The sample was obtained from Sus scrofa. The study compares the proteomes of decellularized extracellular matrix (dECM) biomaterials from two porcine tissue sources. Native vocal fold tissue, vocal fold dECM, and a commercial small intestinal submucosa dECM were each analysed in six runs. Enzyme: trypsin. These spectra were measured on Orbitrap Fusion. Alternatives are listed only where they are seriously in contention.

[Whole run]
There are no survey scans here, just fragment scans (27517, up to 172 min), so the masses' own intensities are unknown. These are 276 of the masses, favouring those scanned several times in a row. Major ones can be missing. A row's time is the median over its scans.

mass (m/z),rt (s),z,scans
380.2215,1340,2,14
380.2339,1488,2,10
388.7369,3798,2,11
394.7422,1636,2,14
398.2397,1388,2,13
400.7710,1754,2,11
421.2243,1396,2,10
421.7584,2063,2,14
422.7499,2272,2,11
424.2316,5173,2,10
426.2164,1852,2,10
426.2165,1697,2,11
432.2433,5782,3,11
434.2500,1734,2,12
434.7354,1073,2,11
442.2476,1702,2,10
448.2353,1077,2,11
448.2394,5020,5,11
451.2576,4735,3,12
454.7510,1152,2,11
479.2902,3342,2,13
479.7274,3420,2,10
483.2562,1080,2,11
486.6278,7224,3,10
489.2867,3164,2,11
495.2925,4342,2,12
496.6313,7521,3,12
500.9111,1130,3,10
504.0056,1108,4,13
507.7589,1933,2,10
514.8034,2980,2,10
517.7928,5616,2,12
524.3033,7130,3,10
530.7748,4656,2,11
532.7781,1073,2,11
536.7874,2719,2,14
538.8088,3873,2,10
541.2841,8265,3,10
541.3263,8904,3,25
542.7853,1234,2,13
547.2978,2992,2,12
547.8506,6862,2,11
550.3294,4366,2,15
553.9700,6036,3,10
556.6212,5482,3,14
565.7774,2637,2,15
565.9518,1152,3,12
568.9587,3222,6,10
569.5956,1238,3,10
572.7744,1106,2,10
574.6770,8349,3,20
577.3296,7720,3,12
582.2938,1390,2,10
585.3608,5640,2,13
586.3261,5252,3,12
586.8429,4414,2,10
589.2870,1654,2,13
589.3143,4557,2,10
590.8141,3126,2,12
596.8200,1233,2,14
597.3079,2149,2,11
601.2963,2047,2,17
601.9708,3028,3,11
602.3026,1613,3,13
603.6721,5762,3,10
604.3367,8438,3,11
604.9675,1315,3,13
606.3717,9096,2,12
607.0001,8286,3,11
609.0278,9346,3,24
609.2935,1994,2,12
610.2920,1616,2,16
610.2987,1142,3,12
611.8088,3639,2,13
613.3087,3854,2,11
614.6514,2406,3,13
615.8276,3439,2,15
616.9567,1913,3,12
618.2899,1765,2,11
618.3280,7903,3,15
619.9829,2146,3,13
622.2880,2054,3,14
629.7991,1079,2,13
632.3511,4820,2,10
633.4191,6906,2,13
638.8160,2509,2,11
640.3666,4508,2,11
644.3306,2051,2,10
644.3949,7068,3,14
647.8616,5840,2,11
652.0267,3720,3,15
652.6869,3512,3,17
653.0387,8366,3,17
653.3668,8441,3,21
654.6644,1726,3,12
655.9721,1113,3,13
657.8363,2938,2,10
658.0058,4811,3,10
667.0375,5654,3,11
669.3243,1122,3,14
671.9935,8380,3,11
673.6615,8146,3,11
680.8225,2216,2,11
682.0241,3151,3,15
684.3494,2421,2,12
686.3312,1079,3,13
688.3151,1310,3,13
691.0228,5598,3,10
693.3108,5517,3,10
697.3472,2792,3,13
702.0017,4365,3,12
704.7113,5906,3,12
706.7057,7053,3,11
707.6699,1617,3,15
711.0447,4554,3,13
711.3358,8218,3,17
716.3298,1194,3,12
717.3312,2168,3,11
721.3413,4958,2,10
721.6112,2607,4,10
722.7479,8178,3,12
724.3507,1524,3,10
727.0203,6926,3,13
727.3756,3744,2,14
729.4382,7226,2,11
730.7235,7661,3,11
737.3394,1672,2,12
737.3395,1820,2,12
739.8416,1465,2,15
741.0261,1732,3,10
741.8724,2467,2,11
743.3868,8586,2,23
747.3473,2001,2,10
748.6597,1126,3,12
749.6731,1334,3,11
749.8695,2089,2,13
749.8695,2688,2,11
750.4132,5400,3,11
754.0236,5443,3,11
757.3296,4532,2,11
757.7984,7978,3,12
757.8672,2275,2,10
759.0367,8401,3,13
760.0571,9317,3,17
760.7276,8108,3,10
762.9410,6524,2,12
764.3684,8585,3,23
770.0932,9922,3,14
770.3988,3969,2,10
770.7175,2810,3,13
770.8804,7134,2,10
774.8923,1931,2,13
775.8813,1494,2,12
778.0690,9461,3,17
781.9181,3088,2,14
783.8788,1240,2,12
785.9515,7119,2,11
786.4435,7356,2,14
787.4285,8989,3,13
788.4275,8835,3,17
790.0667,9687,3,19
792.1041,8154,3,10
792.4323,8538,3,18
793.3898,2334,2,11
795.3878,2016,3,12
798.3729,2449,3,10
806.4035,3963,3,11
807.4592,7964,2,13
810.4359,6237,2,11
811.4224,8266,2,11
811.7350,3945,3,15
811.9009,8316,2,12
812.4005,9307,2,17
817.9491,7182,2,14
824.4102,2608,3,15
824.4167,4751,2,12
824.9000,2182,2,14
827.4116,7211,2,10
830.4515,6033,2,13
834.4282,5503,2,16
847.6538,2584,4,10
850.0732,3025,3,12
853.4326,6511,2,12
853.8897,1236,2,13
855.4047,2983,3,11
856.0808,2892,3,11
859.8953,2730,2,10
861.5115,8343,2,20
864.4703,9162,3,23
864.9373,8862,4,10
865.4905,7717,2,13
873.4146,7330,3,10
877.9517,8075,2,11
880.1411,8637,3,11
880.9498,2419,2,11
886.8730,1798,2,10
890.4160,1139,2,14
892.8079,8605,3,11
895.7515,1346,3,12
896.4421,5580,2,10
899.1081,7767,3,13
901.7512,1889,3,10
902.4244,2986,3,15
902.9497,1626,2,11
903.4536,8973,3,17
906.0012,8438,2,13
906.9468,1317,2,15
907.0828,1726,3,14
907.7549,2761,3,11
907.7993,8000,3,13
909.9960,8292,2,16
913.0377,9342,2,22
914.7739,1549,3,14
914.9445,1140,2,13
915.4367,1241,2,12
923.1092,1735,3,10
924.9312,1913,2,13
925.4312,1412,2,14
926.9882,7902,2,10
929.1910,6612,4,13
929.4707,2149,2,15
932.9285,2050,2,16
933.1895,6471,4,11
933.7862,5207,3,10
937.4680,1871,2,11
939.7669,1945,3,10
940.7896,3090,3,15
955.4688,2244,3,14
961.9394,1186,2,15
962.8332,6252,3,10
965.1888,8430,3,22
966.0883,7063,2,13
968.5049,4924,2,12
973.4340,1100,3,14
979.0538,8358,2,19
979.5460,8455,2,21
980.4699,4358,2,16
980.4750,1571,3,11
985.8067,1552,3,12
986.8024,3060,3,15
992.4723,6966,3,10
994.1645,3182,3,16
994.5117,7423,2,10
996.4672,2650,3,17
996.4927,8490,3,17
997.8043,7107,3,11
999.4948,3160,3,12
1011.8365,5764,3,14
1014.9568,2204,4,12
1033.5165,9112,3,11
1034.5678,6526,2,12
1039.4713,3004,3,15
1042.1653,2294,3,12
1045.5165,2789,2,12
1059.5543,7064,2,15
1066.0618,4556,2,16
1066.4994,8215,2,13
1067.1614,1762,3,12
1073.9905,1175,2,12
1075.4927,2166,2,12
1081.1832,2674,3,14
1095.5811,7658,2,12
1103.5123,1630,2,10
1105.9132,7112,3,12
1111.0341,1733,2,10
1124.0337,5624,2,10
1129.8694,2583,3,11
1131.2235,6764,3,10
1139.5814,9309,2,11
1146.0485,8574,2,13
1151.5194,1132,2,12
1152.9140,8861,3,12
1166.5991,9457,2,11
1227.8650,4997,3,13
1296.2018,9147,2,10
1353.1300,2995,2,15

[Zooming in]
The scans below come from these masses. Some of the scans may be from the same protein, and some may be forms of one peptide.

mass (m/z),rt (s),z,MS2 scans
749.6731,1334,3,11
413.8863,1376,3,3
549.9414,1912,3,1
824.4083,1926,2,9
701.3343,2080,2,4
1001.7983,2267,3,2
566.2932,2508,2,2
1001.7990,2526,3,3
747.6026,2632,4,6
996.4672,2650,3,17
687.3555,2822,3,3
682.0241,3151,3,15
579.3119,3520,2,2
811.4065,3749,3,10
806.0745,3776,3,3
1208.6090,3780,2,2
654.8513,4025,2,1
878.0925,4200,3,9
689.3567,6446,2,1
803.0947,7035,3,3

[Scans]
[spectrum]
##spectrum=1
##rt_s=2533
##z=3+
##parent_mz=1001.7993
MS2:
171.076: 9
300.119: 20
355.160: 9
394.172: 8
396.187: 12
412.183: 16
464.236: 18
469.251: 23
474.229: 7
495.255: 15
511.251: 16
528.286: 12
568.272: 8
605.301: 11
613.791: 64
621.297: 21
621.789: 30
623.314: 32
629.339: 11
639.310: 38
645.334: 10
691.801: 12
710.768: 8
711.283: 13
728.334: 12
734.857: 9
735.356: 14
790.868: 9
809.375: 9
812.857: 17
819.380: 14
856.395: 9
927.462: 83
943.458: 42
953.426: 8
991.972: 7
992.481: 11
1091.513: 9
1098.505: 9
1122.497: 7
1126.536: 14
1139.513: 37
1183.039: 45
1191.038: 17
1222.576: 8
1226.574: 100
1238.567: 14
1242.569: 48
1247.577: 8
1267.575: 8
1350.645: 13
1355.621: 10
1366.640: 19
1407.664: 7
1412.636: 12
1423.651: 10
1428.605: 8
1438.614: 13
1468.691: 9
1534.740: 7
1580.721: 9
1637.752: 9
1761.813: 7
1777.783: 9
Proposed sequence: GP[+15.9949]P[+15.9949]GAVGAP[+15.9949]GPQGFQGPAGEP[+15.9949]GEP[+15.9949]GQTGPAGAR
Match confidence: moderate
Close rivals: none in contention
Source protein: Collagen type I alpha 2 chain (COL1A2, A0A8W4FM91), if the peptide is right
Peak identities:
ion	m/z
y_6	528.286
y_7	629.339
y_10	927.462
y_10++	464.236
y_13	1226.574
y_13++	613.791
y_14	1355.621
y_15	1412.636
y_17	1580.721
y_17++	790.868
y_18	1637.752
y_18++	819.380
y_25++	1183.039
b_2	171.076
b_5	412.183
b_6	511.251
b_7	568.272
b_8	639.310
b_10	809.375
b_13	1091.513
b_14	1238.567
b_15	1366.640
b_16	1423.651
b_5-H2O	394.172
b_8-H2O	621.297
int. GEP[+15.9949]	300.119
int. P[+15.9949]P[+15.9949]GA	355.160
int. P[+15.9949]GPQ	396.187

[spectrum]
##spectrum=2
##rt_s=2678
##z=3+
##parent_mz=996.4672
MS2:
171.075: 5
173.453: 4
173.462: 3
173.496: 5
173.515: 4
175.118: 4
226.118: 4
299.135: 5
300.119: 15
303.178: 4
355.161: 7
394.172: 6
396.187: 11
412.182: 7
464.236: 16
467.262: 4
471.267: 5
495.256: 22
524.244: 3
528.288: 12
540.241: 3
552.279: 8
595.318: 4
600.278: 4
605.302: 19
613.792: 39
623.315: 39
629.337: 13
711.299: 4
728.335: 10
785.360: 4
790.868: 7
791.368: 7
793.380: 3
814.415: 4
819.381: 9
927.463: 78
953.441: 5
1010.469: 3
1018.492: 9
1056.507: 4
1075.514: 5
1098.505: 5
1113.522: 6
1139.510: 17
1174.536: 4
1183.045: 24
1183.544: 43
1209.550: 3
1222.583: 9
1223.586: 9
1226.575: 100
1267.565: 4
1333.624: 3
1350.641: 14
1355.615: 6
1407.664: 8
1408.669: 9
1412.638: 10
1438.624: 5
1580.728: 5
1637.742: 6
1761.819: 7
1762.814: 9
Proposed sequence: GPP[+15.9949]GAVGAP[+15.9949]GPQGFQGPAGEP[+15.9949]GEP[+15.9949]GQTGPAGAR
Match confidence: low
Close rivals: GP[+15.9949]PGAVGAP[+15.9949]GPQGFQGPAGEP[+15.9949]GEP[+15.9949]GQTGPAGAR, very low
Source protein: Collagen type I alpha 2 chain (COL1A2, A0A8W4FM91), if the peptide is right
Peak identities under the best match:
ion	m/z
y_1	175.118
y_3	303.178
y_5	471.267
y_6	528.288
y_7	629.337
y_9	814.415
y_10	927.463
y_10++	464.236
y_11	1056.507
y_12	1113.522
y_13	1226.575
y_13++	613.792
y_14	1355.615
y_15	1412.638
y_17	1580.728
y_17++	790.868
y_18	1637.742
y_18++	819.381
y_25++	1183.045
b_5	396.187
b_6	495.256
b_7	552.279
b_8	623.315
b_10	793.380
b_12	1018.492
b_13	1075.514
b_14	1222.583
b_15	1350.641
b_16	1407.664
b_20	1761.819
y_13-NH3	1209.550
y_25-NH3++	1174.536
b_8-H2O	605.302
b_15-NH3	1333.624
a_6	467.262
a_8	595.318
int. P[+15.9949]G	171.075
int. PQ	226.118
int. P[+15.9949]GQ	299.135
int. GEP[+15.9949]	300.119
int. PAGE	355.161
int. P[+15.9949]GPQGF	600.278
y_17++ M+1	791.368
y_25++ M+1	1183.544
b_14 M+1	1223.586
b_16 M+1	1408.669
b_20 M+1	1762.814

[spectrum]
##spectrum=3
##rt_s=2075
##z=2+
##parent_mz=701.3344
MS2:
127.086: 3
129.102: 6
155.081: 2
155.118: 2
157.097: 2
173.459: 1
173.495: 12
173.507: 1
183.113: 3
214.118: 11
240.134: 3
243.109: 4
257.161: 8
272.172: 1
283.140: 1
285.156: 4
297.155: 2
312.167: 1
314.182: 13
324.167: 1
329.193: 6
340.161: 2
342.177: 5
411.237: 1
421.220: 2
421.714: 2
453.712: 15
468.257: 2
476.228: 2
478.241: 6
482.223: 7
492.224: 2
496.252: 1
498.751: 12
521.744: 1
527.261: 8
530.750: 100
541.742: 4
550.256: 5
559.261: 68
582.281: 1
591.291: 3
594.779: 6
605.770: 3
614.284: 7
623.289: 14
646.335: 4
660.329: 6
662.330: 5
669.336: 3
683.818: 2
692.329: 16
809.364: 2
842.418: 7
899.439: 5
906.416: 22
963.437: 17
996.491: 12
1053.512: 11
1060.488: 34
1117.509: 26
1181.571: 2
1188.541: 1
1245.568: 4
Proposed sequence: GVGAGPGPM[+15.9949]GLM[+31.9898]GPR
Match confidence: high
Close rivals: none in contention
Source protein: Collagen type I alpha 2 chain (COL1A2, A0A8W4FM91)
Peak identities:
ion	m/z
y_2	272.172
y_3	329.193
y_4	492.224
y_6	662.330
y_7	809.364
y_8	906.416
y_8++	453.712
y_9	963.437
y_9++	482.223
y_10	1060.488
y_10++	530.750
y_11	1117.509
y_11++	559.261
y_12	1188.541
y_12++	594.779
y_13	1245.568
y_13++	623.289
b_2	157.097
b_3	214.118
b_4	285.156
b_5	342.177
b_7	496.252
y_3-NH3	312.167
y_8-CH4SO	842.418
y_8-CH4SO++	421.714
y_9-CH4SO	899.439
y_10-CH4SO	996.491
y_10-CH4SO++	498.751
y_11-CH4SO	1053.512
y_11-CH4SO++	527.261
y_13-CH4SO	1181.571
y_13-CH4SO++	591.291
b_5-H2O	324.167
b_6-H2O	421.220
b_7-H2O	478.241
a_2	129.102
a_4	257.161
a_5	314.182
a_7	468.257
prec-CH4SO++	669.336
prec-H2O++	692.329
int. GP-CO	127.086
int. GP	155.081
int. GAGP	283.140

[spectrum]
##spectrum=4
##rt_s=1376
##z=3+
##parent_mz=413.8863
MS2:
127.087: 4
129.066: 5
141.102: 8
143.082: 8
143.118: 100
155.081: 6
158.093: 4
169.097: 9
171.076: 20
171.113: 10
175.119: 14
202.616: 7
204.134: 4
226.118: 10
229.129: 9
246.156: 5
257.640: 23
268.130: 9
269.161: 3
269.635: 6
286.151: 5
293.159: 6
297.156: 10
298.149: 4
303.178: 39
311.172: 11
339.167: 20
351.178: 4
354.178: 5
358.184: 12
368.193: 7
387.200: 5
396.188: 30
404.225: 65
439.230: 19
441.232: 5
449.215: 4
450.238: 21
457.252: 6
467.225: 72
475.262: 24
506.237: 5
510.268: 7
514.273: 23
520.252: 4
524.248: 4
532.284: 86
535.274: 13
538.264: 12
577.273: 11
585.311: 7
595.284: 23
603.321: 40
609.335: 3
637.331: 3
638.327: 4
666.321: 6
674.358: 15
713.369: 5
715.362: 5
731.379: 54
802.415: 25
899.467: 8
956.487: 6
Proposed sequence: GIP[+15.9949]GPAGAAGATGAR
Match confidence: high
Close rivals: none in contention
Source protein: Collagen type I alpha 2 chain (COL1A2, A0A8W4FM91)
Peak identities:
ion	m/z
y_1	175.119
y_2	246.156
y_3	303.178
y_4	404.225
y_4++	202.616
y_5	475.262
y_6	532.284
y_7	603.321
y_8	674.358
y_9	731.379
y_10	802.415
y_11	899.467
y_11++	450.238
y_12	956.487
y_13++	535.274
b_2	171.113
b_8	637.331
y_1-NH3	158.093
y_2-NH3	229.129
y_3-NH3	286.151
y_4-NH3	387.200
y_5-H2O	457.252
y_6-H2O	514.273
y_6-H2O++	257.640
y_7-H2O	585.311
y_7-H2O++	293.159
y_9-H2O	713.369
y_11-H2O++	441.232
a_2	143.118
a_8	609.335
int. GP-CO	127.087
int. AG	129.066
int. PA-CO	141.102
int. AA	143.082
int. GP	155.081
int. PA	169.097
int. P[+15.9949]G	171.076
int. GPA	226.118
int. P[+15.9949]GP	268.130
int. PAGA	297.156
int. P[+15.9949]GPA	339.167
int. PAGAA	368.193
int. P[+15.9949]GPAG	396.188
int. P[+15.9949]GPAGA	467.225

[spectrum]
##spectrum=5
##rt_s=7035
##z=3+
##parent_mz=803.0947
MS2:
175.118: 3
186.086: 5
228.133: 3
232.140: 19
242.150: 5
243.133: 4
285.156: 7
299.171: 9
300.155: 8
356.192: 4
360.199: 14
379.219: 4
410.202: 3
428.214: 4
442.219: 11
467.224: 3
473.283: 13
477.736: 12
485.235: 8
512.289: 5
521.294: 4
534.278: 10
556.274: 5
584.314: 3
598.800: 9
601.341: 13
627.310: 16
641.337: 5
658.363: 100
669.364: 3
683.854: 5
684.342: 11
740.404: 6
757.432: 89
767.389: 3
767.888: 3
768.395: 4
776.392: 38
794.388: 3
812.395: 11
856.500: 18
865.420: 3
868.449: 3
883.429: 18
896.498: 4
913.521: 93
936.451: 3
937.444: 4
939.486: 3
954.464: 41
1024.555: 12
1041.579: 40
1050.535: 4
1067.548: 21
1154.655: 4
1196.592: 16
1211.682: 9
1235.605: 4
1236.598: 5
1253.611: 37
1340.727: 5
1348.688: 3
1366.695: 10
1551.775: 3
Proposed sequence: VGAAGEAQQAALEGLQGVVGQLQGR
Match confidence: very high
Close rivals: none in contention
Source protein: EMILIN-1 (EMILIN1, A0A8D1N8G0)
Peak identities:
ion	m/z
y_1	175.118
y_2	232.140
y_3	360.199
y_4	473.283
y_5	601.341
y_6	658.363
y_7	757.432
y_7++	379.219
y_8	856.500
y_9	913.521
y_10	1041.579
y_10++	521.294
y_11	1154.655
y_12	1211.682
y_13	1340.727
b_3	228.133
b_4	299.171
b_5	356.192
b_6	485.235
b_7	556.274
b_9	812.395
b_10	883.429
b_11	954.464
b_12	1067.548
b_13	1196.592
b_14	1253.611
b_15	1366.695
b_17	1551.775
y_5-NH3	584.314
y_6-NH3	641.337
y_7-NH3	740.404
y_9-NH3	896.498
y_10-NH3	1024.555
b_6-H2O	467.224
b_10-H2O	865.420
b_11-H2O	936.451
b_11-NH3	937.444
b_14-H2O	1235.605
b_15-H2O	1348.688
int. QG	186.086
int. LQ	242.150
int. LE	243.133
int. QGV	285.156
int. LEG	300.155
int. EGLQ	428.214
b_14-H2O M+1	1236.598

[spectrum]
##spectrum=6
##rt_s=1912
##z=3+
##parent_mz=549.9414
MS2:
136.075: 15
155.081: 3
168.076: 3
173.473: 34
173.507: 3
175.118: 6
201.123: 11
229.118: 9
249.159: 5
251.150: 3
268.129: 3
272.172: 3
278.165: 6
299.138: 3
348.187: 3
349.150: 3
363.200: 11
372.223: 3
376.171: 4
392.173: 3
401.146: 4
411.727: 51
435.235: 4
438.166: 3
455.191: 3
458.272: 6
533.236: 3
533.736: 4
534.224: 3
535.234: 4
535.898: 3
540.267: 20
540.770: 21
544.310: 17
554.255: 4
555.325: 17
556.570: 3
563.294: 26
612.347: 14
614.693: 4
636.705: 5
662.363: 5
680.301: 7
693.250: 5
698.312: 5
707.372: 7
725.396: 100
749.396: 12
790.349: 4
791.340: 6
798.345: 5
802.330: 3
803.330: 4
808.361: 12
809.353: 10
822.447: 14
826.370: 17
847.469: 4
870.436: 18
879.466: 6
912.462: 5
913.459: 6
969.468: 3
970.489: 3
Proposed sequence: GPNGEVGSAGPP[+15.9949]GPP[+15.9949]GLR
Match confidence: moderate
Close rivals: none in contention
Source protein: Collagen type I alpha 2 chain (COL1A2, A0A8W4FM91), if the peptide is right
Peak identities:
ion	m/z
y_1	175.118
y_4	458.272
y_5	555.325
y_5++	278.165
y_6	612.347
y_7	725.396
y_7++	363.200
y_8	822.447
y_8++	411.727
y_9	879.466
b_2	155.081
b_5	455.191
b_6	554.255
b_8	698.312
b_10	826.370
b_5-NH3	438.166
b_8-H2O	680.301
b_10-H2O	808.361
b_10-NH3	809.353
int. EV-CO	201.123
int. EV	229.118
int. GPP[+15.9949]	268.129

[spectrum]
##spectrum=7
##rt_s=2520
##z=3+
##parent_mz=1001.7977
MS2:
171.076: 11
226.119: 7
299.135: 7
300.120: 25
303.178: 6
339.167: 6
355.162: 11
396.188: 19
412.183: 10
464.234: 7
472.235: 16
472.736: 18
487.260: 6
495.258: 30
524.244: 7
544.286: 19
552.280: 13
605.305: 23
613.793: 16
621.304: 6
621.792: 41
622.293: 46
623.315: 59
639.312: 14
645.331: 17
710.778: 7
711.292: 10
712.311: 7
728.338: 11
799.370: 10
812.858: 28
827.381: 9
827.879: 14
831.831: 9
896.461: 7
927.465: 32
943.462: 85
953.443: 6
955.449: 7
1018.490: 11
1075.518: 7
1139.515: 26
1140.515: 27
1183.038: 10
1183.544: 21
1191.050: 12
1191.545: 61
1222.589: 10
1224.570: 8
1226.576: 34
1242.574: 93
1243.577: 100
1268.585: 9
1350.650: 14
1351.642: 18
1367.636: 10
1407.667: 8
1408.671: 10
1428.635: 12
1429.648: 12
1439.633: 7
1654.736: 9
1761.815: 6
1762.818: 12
Proposed sequence: GPP[+15.9949]GAVGAP[+15.9949]GPQGFQGPAGEP[+15.9949]GEP[+15.9949]GQTGP[+15.9949]AGAR
Match confidence: low
Close rivals: GP[+15.9949]PGAVGAP[+15.9949]GPQGFQGPAGEP[+15.9949]GEP[+15.9949]GQTGP[+15.9949]AGAR, very low
Source protein: Collagen type I alpha 2 chain (COL1A2, A0A8W4FM91), if the peptide is right
Peak identities under the best match:
ion	m/z
y_3	303.178
y_5	487.260
y_6	544.286
y_7	645.331
y_10	943.462
y_10++	472.235
y_13	1242.574
y_13++	621.792
y_15	1428.635
y_18++	827.381
y_25++	1191.050
y_26++	1226.576
b_5	396.188
b_6	495.258
b_7	552.280
b_8	623.315
b_12	1018.490
b_13	1075.518
b_14	1222.589
b_15	1350.650
b_16	1407.667
b_20	1761.815
y_13-H2O	1224.570
b_8-H2O	605.305
int. P[+15.9949]G	171.076
int. PQ	226.119
int. P[+15.9949]GQ	299.135
int. GEP[+15.9949]	300.120
int. PP[+15.9949]GA	339.167
int. PAGE	355.162
y_10++ M+1	472.736
y_13++ M+1	622.293
y_18++ M+1	827.879
y_13 M+1	1243.577
b_16 M+1	1408.671
y_15 M+1	1429.648
b_20 M+1	1762.818

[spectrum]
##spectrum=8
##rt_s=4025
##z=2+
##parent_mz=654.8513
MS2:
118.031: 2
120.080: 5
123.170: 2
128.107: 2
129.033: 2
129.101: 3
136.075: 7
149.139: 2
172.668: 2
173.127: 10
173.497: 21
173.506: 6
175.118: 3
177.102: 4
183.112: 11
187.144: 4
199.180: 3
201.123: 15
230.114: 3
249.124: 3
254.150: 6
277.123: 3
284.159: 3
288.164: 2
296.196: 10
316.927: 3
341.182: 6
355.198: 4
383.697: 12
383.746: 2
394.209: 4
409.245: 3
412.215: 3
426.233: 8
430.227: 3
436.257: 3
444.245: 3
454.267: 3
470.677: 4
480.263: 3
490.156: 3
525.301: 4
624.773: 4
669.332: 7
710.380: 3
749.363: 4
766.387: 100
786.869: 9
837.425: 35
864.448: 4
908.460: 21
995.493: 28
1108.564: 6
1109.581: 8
Proposed sequence: VTLSAAPPSYFR
Match confidence: very high
Close rivals: none in contention
Source protein: Spondin-1 (SPON1, A0A8D1S5F0)
Peak identities:
ion	m/z
y_1	175.118
y_5	669.332
y_6	766.387
y_6++	383.697
y_7	837.425
y_8	908.460
y_9	995.493
y_10	1108.564
b_2	201.123
y_6-NH3	749.363
b_2-H2O	183.112
b_3-H2O	296.196
b_5-H2O	454.267
b_6-H2O	525.301
a_2	173.127
int. SAA	230.114
F immonium	120.080
Y immonium	136.075

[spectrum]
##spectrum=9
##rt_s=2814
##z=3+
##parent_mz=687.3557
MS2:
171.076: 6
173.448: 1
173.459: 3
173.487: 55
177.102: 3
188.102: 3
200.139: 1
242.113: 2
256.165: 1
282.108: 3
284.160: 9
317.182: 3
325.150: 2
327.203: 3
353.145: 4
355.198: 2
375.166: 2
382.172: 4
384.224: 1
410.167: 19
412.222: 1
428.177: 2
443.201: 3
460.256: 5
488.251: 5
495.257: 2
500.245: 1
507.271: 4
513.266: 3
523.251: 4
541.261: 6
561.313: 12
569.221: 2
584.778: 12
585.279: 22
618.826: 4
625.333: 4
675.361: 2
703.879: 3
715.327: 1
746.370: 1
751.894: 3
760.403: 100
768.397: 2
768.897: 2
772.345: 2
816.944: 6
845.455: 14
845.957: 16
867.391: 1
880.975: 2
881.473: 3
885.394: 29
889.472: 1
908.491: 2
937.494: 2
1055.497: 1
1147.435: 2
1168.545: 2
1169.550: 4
Proposed sequence: EGP[+15.9949]AGLP[+15.9949]GIDGRP[+15.9949]GPIGPAGAR
Match confidence: very low
Close rivals: none in contention
Source protein: Collagen type I alpha 2 chain (COL1A2, A0A8W4FM91), if the peptide is right
Peak identities:
ion	m/z
y_10	908.491
y_12++	561.313
y_13++	618.826
y_14++	675.361
y_15++	703.879
y_16++	760.403
y_17++	816.944
y_18++	845.455
y_19++	880.975
y_20++	937.494
y_20+++	625.333
b_5	428.177
b_6	541.261
y_16-NH3++	751.894
b_3-H2O	282.108
b_4-H2O	353.145
b_5-H2O	410.167
b_6-H2O	523.251
a_6	513.266
int. GP[+15.9949]	171.076
int. GP[+15.9949]A	242.113
int. GLP[+15.9949]	284.160
int. P[+15.9949]AGL	355.198
y_18++ M+1	845.957
y_19++ M+1	881.473

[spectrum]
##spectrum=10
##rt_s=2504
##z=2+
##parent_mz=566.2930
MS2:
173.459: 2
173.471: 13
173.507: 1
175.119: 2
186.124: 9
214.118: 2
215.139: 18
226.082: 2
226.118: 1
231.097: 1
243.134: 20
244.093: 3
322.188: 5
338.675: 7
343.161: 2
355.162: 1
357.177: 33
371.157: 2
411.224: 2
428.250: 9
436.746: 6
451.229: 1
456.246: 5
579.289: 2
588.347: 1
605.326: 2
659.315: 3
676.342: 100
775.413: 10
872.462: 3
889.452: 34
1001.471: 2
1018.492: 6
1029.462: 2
Proposed sequence: IENVPQEFR
Match confidence: very high
Close rivals: none in contention
Source protein: IF rod domain-containing protein (A0A8D1IC22)
Peak identities:
ion	m/z
y_1	175.119
y_2	322.188
y_3	451.229
y_4	579.289
y_5	676.342
y_5++	338.675
y_6	775.413
y_7	889.452
y_8	1018.492
b_2	243.134
b_3	357.177
b_4	456.246
y_5-NH3	659.315
y_8-NH3	1001.471
a_2	215.139
a_4	428.250
int. NV-CO	186.124
int. NV	214.118
int. EN-H2O	226.082
int. PQ	226.118
int. EN	244.093
int. ENV	343.161
int. PQE	355.162

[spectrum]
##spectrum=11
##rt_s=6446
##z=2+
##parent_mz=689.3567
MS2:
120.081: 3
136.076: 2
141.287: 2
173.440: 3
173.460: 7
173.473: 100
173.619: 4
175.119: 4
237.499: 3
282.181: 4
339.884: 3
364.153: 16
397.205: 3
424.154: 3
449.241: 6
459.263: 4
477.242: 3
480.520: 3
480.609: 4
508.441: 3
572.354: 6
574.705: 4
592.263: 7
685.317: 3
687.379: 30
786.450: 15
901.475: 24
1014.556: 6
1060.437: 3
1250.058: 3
Proposed sequence: IC[+47.9847]VLDVDLQGVR
Match confidence: high
Close rivals: none in contention
Source protein: Guanylate kinase (GUK1, P31006)
Peak identities:
ion	m/z
y_1	175.119
y_4	459.263
y_5	572.354
y_6	687.379
y_7	786.450
y_8	901.475
y_9	1014.556
b_3	364.153
b_4	477.242
b_5	592.263
a_4	449.241

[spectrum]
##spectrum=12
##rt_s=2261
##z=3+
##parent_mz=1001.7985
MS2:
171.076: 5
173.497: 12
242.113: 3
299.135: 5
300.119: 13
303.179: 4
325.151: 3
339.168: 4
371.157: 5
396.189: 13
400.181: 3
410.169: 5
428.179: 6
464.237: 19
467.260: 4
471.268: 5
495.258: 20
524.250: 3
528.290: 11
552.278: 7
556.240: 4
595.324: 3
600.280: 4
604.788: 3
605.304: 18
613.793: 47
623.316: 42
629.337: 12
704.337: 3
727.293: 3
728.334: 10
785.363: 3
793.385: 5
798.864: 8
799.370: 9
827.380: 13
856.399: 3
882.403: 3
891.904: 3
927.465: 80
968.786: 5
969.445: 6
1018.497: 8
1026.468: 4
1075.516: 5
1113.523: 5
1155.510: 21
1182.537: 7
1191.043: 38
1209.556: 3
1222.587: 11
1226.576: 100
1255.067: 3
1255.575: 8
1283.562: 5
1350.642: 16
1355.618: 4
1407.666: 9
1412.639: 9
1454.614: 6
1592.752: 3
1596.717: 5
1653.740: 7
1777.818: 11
Proposed sequence: GPP[+15.9949]GAVGAP[+15.9949]GPQGFQGP[+15.9949]AGEP[+15.9949]GEP[+15.9949]GQTGPAGAR
Match confidence: low
Close rivals: GP[+15.9949]PGAVGAP[+15.9949]GPQGFQGP[+15.9949]AGEP[+15.9949]GEP[+15.9949]GQTGPAGAR, very low
Source protein: Collagen type I alpha 2 chain (COL1A2, A0A8W4FM91), if the peptide is right
Peak identities under the best match:
ion	m/z
y_3	303.179
y_5	471.268
y_6	528.290
y_7	629.337
y_10	927.465
y_10++	464.237
y_12	1113.523
y_13	1226.576
y_13++	613.793
y_14	1355.618
y_15	1412.639
y_17	1596.717
y_17++	798.864
y_18	1653.740
y_18++	827.380
y_25++	1191.043
y_27++	1255.067
b_4	325.151
b_5	396.189
b_6	495.258
b_7	552.278
b_8	623.316
b_10	793.385
b_12	1018.497
b_13	1075.516
b_14	1222.587
b_15	1350.642
b_16	1407.666
b_20	1777.818
y_13-NH3	1209.556
y_13-H2O++	604.788
y_19-H2O++	882.403
y_25-NH3++	1182.537
b_8-H2O	605.304
a_6	467.260
a_8	595.324
int. P[+15.9949]G	171.076
int. P[+15.9949]GA	242.113
int. QGP[+15.9949]	299.135
int. GEP[+15.9949]	300.119
int. PP[+15.9949]GA	339.168
int. P[+15.9949]AGE	371.157
int. P[+15.9949]GQT	400.181
int. EP[+15.9949]GQ	428.179
int. P[+15.9949]GPQGF	600.280
y_17++ M+1	799.370
y_27++ M+1	1255.575

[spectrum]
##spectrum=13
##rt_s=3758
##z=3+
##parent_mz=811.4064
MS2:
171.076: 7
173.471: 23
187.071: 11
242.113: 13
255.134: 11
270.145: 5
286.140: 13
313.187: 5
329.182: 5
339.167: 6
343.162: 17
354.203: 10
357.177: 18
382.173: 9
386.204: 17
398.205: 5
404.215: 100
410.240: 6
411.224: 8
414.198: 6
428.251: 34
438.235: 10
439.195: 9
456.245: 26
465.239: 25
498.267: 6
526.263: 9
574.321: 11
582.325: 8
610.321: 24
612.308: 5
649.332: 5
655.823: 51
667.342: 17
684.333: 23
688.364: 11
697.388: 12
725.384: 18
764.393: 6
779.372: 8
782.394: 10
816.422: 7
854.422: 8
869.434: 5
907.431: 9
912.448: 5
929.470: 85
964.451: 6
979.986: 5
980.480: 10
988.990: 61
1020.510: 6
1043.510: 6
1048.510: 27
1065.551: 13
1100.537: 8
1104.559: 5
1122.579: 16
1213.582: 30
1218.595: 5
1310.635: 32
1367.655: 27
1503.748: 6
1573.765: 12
Proposed sequence: unassigned

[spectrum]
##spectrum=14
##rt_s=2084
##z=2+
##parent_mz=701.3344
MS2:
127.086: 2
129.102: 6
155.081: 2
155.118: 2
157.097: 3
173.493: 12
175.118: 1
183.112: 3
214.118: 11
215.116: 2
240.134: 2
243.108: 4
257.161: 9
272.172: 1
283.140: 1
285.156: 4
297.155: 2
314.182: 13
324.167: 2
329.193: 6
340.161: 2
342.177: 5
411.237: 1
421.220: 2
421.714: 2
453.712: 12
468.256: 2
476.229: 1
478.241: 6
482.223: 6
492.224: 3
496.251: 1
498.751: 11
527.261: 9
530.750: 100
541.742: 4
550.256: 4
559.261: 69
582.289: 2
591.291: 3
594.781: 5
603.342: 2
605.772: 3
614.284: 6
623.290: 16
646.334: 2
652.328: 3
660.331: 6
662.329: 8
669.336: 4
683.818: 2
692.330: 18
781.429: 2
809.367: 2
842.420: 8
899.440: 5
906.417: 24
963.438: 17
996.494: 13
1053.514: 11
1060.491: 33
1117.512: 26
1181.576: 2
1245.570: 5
The same precursor as scan 3 and at about the same time. A modification may sit on another residue here, which would move the fragments between the two sites. Recurring here: that scan's y_9++, y_10, y_10++, y_11, y_11++, y_12++, y_13 and y_13++.
Proposed sequence: GVGAGPGPM[+31.9898]GLM[+15.9949]GPR
Match confidence: high
Close rivals: none in contention
Source protein: Collagen type I alpha 2 chain (COL1A2, A0A8W4FM91)
Peak identities:
ion	m/z
y_1	175.118
y_2	272.172
y_3	329.193
y_4	476.229
y_6	646.334
y_7	809.367
y_8	906.417
y_8++	453.712
y_9	963.438
y_9++	482.223
y_10	1060.491
y_10++	530.750
y_11	1117.512
y_11++	559.261
y_12++	594.781
y_13	1245.570
y_13++	623.290
b_2	157.097
b_3	214.118
b_4	285.156
b_5	342.177
b_7	496.251
y_8-CH4SO	842.420
y_8-CH4SO++	421.714
y_9-CH4SO	899.440
y_10-CH4SO	996.494
y_10-CH4SO++	498.751
y_11-CH4SO	1053.514
y_11-CH4SO++	527.261
y_13-CH4SO	1181.576
y_13-CH4SO++	591.291
b_5-H2O	324.167
b_6-H2O	421.220
b_7-H2O	478.241
a_2	129.102
a_4	257.161
a_5	314.182
a_7	468.256
prec-CH4SO++	669.336
prec-H2O++	692.330
int. GP-CO	127.086
int. GP	155.081
int. GAGP	283.140

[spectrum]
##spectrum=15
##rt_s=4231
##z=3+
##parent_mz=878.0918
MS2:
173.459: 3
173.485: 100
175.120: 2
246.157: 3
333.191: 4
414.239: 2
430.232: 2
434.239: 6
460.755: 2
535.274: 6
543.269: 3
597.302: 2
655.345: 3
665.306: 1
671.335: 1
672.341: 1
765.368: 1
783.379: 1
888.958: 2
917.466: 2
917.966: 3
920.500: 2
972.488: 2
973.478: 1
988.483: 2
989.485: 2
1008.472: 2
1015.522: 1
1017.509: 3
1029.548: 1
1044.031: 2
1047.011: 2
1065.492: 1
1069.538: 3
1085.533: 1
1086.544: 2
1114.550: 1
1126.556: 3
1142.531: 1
Proposed sequence: GNDGSVGPVGPAGP[+15.9949]IGSAGPP[+15.9949]GFP[+15.9949]GAP[+15.9949]GPK
Match confidence: very low
Close rivals: GNDGSVGP[+15.9949]VGPAGPIGSAGPP[+15.9949]GFP[+15.9949]GAP[+15.9949]GPK, very low
Source protein: Collagen type I alpha 2 chain (COL1A2, A0A8W4FM91), if the peptide is right
Peak identities under the best match:
ion	m/z
y_4	414.239
y_7	655.345
y_10	972.488
y_11	1069.538
y_11++	535.274
y_12	1126.556
y_15++	671.335
b_9	783.379
b_12	1008.472
b_13	1065.492
b_9-H2O	765.368

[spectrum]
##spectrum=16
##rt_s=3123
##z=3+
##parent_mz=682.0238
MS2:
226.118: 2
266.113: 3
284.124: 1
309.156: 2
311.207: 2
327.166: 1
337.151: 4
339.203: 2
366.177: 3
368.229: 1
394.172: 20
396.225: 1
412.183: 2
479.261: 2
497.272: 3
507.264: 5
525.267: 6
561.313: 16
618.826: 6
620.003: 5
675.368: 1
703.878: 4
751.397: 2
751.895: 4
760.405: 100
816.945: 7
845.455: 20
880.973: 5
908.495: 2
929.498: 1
Proposed sequence: EGPAGLP[+15.9949]GIDGRP[+15.9949]GPIGPAGAR
Match confidence: very low
Close rivals: none in contention
Source protein: Collagen type I alpha 2 chain (COL1A2, A0A8W4FM91), if the peptide is right
Peak identities:
ion	m/z
y_10	908.495
y_12++	561.313
y_13++	618.826
y_14++	675.368
y_15++	703.878
y_16++	760.405
y_17++	816.945
y_18++	845.455
y_19++	880.973
y_20++	929.498
y_20+++	620.003
b_3	284.124
b_5	412.183
b_6	525.267
y_16-H2O++	751.397
y_16-NH3++	751.895
b_3-H2O	266.113
b_4-H2O	337.151
b_5-H2O	394.172
a_6	497.272
int. GPA	226.118
int. PAGL	339.203

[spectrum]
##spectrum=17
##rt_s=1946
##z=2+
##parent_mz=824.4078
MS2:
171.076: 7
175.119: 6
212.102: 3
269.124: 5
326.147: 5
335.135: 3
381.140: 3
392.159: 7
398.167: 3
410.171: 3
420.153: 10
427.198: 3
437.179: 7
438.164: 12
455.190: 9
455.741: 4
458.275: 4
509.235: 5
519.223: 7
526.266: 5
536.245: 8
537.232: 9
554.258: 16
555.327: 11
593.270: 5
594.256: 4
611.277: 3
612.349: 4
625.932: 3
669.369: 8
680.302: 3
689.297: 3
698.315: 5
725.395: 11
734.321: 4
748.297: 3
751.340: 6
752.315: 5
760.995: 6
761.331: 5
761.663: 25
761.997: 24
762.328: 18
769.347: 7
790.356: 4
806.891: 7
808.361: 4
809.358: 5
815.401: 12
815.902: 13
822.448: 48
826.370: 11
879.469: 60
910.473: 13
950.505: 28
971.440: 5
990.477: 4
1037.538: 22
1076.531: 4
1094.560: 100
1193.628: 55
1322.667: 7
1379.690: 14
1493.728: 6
Proposed sequence: GPNGEVGSAGPP[+15.9949]GPP[+15.9949]GLR
Match confidence: moderate
Close rivals: none in contention
Source protein: Collagen type I alpha 2 chain (COL1A2, A0A8W4FM91), if the peptide is right
Peak identities:
ion	m/z
y_1	175.119
y_4	458.275
y_5	555.327
y_6	612.349
y_7	725.395
y_8	822.448
y_9	879.469
y_10	950.505
y_11	1037.538
y_12	1094.560
y_13	1193.628
y_14	1322.667
y_15	1379.690
y_16	1493.728
b_3	269.124
b_4	326.147
b_5	455.190
b_6	554.258
b_7	611.277
b_8	698.315
b_9	769.347
b_10	826.370
b_5-H2O	437.179
b_5-NH3	438.164
b_6-H2O	536.245
b_6-NH3	537.232
b_7-H2O	593.270
b_7-NH3	594.256
b_8-H2O	680.302
b_9-H2O	751.340
b_9-NH3	752.315
b_10-H2O	808.361
a_6	526.266
prec-H2O++	815.401
prec-NH3++	815.902
int. P[+15.9949]G	171.076
int. PN	212.102
int. PNGE	398.167

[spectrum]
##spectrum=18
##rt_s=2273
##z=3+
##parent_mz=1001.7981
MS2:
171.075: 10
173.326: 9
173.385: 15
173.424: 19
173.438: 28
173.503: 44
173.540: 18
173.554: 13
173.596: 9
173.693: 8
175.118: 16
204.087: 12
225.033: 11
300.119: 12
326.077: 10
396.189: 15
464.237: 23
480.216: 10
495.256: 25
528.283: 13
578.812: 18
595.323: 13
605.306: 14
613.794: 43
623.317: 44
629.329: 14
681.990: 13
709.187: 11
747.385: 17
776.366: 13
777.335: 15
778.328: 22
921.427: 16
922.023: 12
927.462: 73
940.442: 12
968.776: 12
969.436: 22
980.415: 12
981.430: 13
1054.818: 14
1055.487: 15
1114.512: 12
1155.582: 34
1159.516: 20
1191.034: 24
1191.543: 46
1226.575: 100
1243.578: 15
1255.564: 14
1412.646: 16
Proposed sequence: GPP[+15.9949]GAVGAP[+15.9949]GP[+15.9949]QGFQGPAGEP[+15.9949]GEP[+15.9949]GQTGPAGAR
Match confidence: very low
Close rivals: GPP[+15.9949]GAVGAP[+15.9949]GPQGFQGP[+15.9949]AGEP[+15.9949]GEP[+15.9949]GQTGPAGAR, very low
Source protein: Collagen type I alpha 2 chain (COL1A2, A0A8W4FM91), if the peptide is right
Peak identities under the best match:
ion	m/z
y_1	175.118
y_6	528.283
y_7	629.329
y_10	927.462
y_10++	464.237
y_13	1226.575
y_13++	613.794
y_15	1412.646
y_25++	1191.034
b_5	396.189
b_6	495.256
b_8	623.317
b_8-H2O	605.306
a_8	595.323
int. P[+15.9949]G	171.075
int. GEP[+15.9949]	300.119
y_25++ M+1	1191.543

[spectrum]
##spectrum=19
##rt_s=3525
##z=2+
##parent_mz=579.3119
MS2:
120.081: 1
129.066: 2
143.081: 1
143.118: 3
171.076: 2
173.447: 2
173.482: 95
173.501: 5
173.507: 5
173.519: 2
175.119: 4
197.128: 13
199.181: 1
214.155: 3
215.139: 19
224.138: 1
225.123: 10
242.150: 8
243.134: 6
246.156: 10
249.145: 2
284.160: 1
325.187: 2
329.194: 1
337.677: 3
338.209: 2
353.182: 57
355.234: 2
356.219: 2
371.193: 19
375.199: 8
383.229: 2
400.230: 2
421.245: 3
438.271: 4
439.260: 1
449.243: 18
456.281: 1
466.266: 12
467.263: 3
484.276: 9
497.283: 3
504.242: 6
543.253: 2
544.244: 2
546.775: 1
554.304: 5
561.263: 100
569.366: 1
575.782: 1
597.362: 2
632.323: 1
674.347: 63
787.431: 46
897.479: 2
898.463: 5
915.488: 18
Proposed sequence: ELQLLGEEAR
Match confidence: very high
Close rivals: none in contention
Source protein: IF rod domain-containing protein (A0A8D1IC22)
Peak identities:
ion	m/z
y_1	175.119
y_2	246.156
y_3	375.199
y_4	504.242
y_5	561.263
y_6	674.347
y_6++	337.677
y_7	787.431
y_8	915.488
b_2	243.134
b_3	371.193
b_4	484.276
b_5	597.362
y_5-H2O	543.253
y_8-H2O	897.479
y_8-NH3	898.463
y_8-H2O++	449.243
b_2-H2O	225.123
b_3-H2O	353.182
b_4-H2O	466.266
a_2	215.139
a_4	456.281
a_5	569.366
int. LQ-CO	214.155
int. LQ	242.150
int. LQL	355.234

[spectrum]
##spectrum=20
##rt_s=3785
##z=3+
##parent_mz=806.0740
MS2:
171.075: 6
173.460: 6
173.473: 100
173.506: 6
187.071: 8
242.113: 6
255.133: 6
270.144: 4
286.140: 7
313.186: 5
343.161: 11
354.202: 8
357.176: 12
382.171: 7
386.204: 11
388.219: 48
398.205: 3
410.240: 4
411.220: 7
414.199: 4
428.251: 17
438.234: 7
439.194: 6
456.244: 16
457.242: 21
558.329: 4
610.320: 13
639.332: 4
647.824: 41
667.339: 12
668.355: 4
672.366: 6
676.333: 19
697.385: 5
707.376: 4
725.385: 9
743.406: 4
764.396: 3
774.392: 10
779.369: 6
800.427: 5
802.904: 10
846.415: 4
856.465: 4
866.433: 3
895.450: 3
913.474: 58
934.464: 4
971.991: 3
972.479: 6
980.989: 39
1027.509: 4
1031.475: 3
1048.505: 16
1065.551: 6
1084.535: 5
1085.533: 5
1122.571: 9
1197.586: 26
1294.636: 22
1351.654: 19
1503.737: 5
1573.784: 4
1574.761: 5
Proposed sequence: GEVGLP[+15.9949]GVSGPVGPP[+15.9949]GNP[+15.9949]GANGLP[+15.9949]GAK
Match confidence: moderate
Close rivals: none in contention
Source protein: Collagen type I alpha 2 chain (COL1A2, A0A8W4FM91), if the peptide is right
Peak identities:
ion	m/z
y_4	388.219
y_6	558.329
y_7	672.366
y_8	743.406
y_9	800.427
y_10	913.474
y_10++	457.242
y_11	1027.509
y_12	1084.535
y_13	1197.586
y_14	1294.636
y_14++	647.824
y_15	1351.654
y_15++	676.333
y_17++	774.392
y_18++	802.904
y_19++	846.415
y_22++	980.989
b_2	187.071
b_3	286.140
b_4	343.161
b_5	456.244
b_8	725.385
b_12	1065.551
b_13	1122.571
b_17	1503.737
y_22-H2O++	971.991
y_22-NH3++	972.479
b_5-H2O	438.234
b_8-H2O	707.376
a_5	428.251
a_8	697.385
int. P[+15.9949]G	171.075
int. SGP	242.113
int. P[+15.9949]GV	270.144
int. P[+15.9949]GVS	357.176
int. PP[+15.9949]GN	382.171
int. NGLP[+15.9949]	398.205
int. P[+15.9949]GVSG	414.199
y_12 M+1	1085.533

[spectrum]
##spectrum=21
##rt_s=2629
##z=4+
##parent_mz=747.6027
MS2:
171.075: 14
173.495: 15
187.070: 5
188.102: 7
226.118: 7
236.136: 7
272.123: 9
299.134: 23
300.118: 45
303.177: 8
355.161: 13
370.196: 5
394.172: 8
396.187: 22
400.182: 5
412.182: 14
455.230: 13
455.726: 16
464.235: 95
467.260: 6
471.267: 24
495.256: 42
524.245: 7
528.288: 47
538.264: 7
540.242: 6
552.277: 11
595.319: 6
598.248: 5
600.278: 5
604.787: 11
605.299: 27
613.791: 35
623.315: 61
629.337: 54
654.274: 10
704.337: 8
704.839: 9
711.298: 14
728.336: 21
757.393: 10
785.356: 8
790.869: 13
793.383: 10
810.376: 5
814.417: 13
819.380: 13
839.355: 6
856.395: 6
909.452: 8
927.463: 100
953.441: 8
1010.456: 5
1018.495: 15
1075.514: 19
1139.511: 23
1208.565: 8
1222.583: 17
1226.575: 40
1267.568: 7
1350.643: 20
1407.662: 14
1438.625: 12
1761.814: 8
Proposed sequence: GPP[+15.9949]GAVGAP[+15.9949]GPQGFQGPAGEP[+15.9949]GEP[+15.9949]GQTGPAGAR
Match confidence: low
Close rivals: GP[+15.9949]PGAVGAP[+15.9949]GPQGFQGPAGEP[+15.9949]GEP[+15.9949]GQTGPAGAR, very low
Source protein: Collagen type I alpha 2 chain (COL1A2, A0A8W4FM91), if the peptide is right
Peak identities under the best match:
ion	m/z
y_3	303.177
y_5	471.267
y_5++	236.136
y_6	528.288
y_7	629.337
y_8	757.393
y_9	814.417
y_10	927.463
y_10++	464.235
y_13	1226.575
y_13++	613.791
y_17++	790.869
y_18++	819.380
b_5	396.187
b_6	495.256
b_7	552.277
b_8	623.315
b_10	793.383
b_12	1018.495
b_13	1075.514
b_14	1222.583
b_15	1350.643
b_16	1407.662
b_20	1761.814
y_8-H2O++	370.196
y_10-H2O	909.452
y_10-H2O++	455.230
y_10-NH3++	455.726
y_13-H2O	1208.565
y_13-H2O++	604.787
y_18-H2O++	810.376
b_8-H2O	605.299
a_6	467.260
a_8	595.319
int. P[+15.9949]G	171.075
int. GE	187.070
int. PQ	226.118
int. P[+15.9949]GQ	299.134
int. GEP[+15.9949]	300.118
int. PAGE	355.161
int. P[+15.9949]GQT	400.182
int. P[+15.9949]GEP[+15.9949]GQ	598.248
int. P[+15.9949]GPQGF	600.278

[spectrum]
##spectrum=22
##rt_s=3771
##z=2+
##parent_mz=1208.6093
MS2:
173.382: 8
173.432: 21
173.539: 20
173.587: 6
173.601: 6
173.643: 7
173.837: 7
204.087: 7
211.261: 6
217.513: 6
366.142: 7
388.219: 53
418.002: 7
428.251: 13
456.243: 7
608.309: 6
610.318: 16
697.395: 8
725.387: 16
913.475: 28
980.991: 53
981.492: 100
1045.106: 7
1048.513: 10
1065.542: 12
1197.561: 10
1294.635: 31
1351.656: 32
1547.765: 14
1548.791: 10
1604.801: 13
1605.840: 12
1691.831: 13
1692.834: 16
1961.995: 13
Proposed sequence: GEVGLP[+15.9949]GVSGPVGPP[+15.9949]GNP[+15.9949]GANGLP[+15.9949]GAK
Match confidence: very low
Close rivals: none in contention
Source protein: Collagen type I alpha 2 chain (COL1A2, A0A8W4FM91), if the peptide is right
Peak identities:
ion	m/z
y_4	388.219
y_10	913.475
y_14	1294.635
y_15	1351.656
y_17	1547.765
y_18	1604.801
y_19	1691.831
y_22++	980.991
b_5	456.243
b_8	725.387
b_12	1065.542
b_7-H2O	608.309
a_5	428.251
y_22++ M+1	981.492
y_19 M+1	1692.834

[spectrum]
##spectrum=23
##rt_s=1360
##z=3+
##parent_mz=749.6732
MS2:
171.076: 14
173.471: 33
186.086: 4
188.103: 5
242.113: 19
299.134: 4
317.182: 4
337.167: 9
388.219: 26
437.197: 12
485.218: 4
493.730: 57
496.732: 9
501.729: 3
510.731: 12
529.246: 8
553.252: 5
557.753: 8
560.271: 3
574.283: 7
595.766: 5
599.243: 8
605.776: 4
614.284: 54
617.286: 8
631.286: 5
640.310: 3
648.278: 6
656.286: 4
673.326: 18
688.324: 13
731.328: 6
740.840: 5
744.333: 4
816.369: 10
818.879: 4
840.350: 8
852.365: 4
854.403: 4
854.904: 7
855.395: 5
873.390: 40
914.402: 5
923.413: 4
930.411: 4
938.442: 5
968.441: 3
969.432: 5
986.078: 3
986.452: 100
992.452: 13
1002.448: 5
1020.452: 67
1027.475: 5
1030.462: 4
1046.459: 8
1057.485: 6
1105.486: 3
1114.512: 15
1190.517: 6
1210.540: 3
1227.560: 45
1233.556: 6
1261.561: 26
Proposed sequence: not identified

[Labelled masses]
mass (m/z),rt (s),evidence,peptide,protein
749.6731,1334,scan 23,unknown,-
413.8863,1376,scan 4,GIP[+15.9949]GPAGAAGATGAR,COL1A2
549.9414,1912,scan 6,GPNGEVGSAGPP[+15.9949]GPP[+15.9949]GLR (uncertain),"COL1A2, if the peptide is right"
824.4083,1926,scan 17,GPNGEVGSAGPP[+15.9949]GPP[+15.9949]GLR (uncertain),"COL1A2, if the peptide is right"
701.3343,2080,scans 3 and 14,GVGAGPGPM[+31.9898]GLM[+15.9949]GPR,COL1A2
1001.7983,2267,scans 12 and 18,GPP[+15.9949]GAVGAP[+15.9949]GPQGFQGP[+15.9949]AGEP[+15.9949]GEP[+15.9949]GQTGPAGAR (uncertain),"COL1A2, if the peptide is right"
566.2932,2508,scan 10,IENVPQEFR,IF rod domain-containing protein (A0A8D1IC22)
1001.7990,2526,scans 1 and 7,GP[+15.9949]P[+15.9949]GAVGAP[+15.9949]GPQGFQGPAGEP[+15.9949]GEP[+15.9949]GQTGPAGAR (uncertain),"COL1A2, if the peptide is right"
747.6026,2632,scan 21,GPP[+15.9949]GAVGAP[+15.9949]GPQGFQGPAGEP[+15.9949]GEP[+15.9949]GQTGPAGAR (only a guess),"COL1A2, if the peptide is right"
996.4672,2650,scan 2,GPP[+15.9949]GAVGAP[+15.9949]GPQGFQGPAGEP[+15.9949]GEP[+15.9949]GQTGPAGAR (uncertain),"COL1A2, if the peptide is right"
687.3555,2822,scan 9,EGP[+15.9949]AGLP[+15.9949]GIDGRP[+15.9949]GPIGPAGAR (only a guess),"COL1A2, if the peptide is right"
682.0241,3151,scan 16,EGPAGLP[+15.9949]GIDGRP[+15.9949]GPIGPAGAR (only a guess),"COL1A2, if the peptide is right"
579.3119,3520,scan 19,ELQLLGEEAR,IF rod domain-containing protein (A0A8D1IC22)
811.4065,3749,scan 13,unknown,-
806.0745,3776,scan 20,GEVGLP[+15.9949]GVSGPVGPP[+15.9949]GNP[+15.9949]GANGLP[+15.9949]GAK (uncertain),"COL1A2, if the peptide is right"
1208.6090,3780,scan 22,GEVGLP[+15.9949]GVSGPVGPP[+15.9949]GNP[+15.9949]GANGLP[+15.9949]GAK (only a guess),"COL1A2, if the peptide is right"
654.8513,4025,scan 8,VTLSAAPPSYFR,SPON1
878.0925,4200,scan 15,GNDGSVGPVGPAGP[+15.9949]IGSAGPP[+15.9949]GFP[+15.9949]GAP[+15.9949]GPK (only a guess),"COL1A2, if the peptide is right"
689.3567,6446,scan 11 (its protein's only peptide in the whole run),IC[+47.9847]VLDVDLQGVR,GUK1 (rests on one peptide)
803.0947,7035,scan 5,VGAAGEAQQAALEGLQGVVGQLQGR,EMILIN1

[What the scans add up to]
- Scans 3, 4 and 14: 2 peptides of Collagen type I alpha 2 chain (COL1A2, A0A8W4FM91). These scans cover residues 87-101 and 330-344 of its 1367 residues. Scans 1, 2, 6, 7, 9, 12, 15, 16, 17, 18, 20, 21 and 22 may belong here too.
- Scans 10 and 19: 2 peptides of IF rod domain-containing protein (A0A8D1IC22). These scans cover residues 94-103 and 330-338 of its 1561 residues.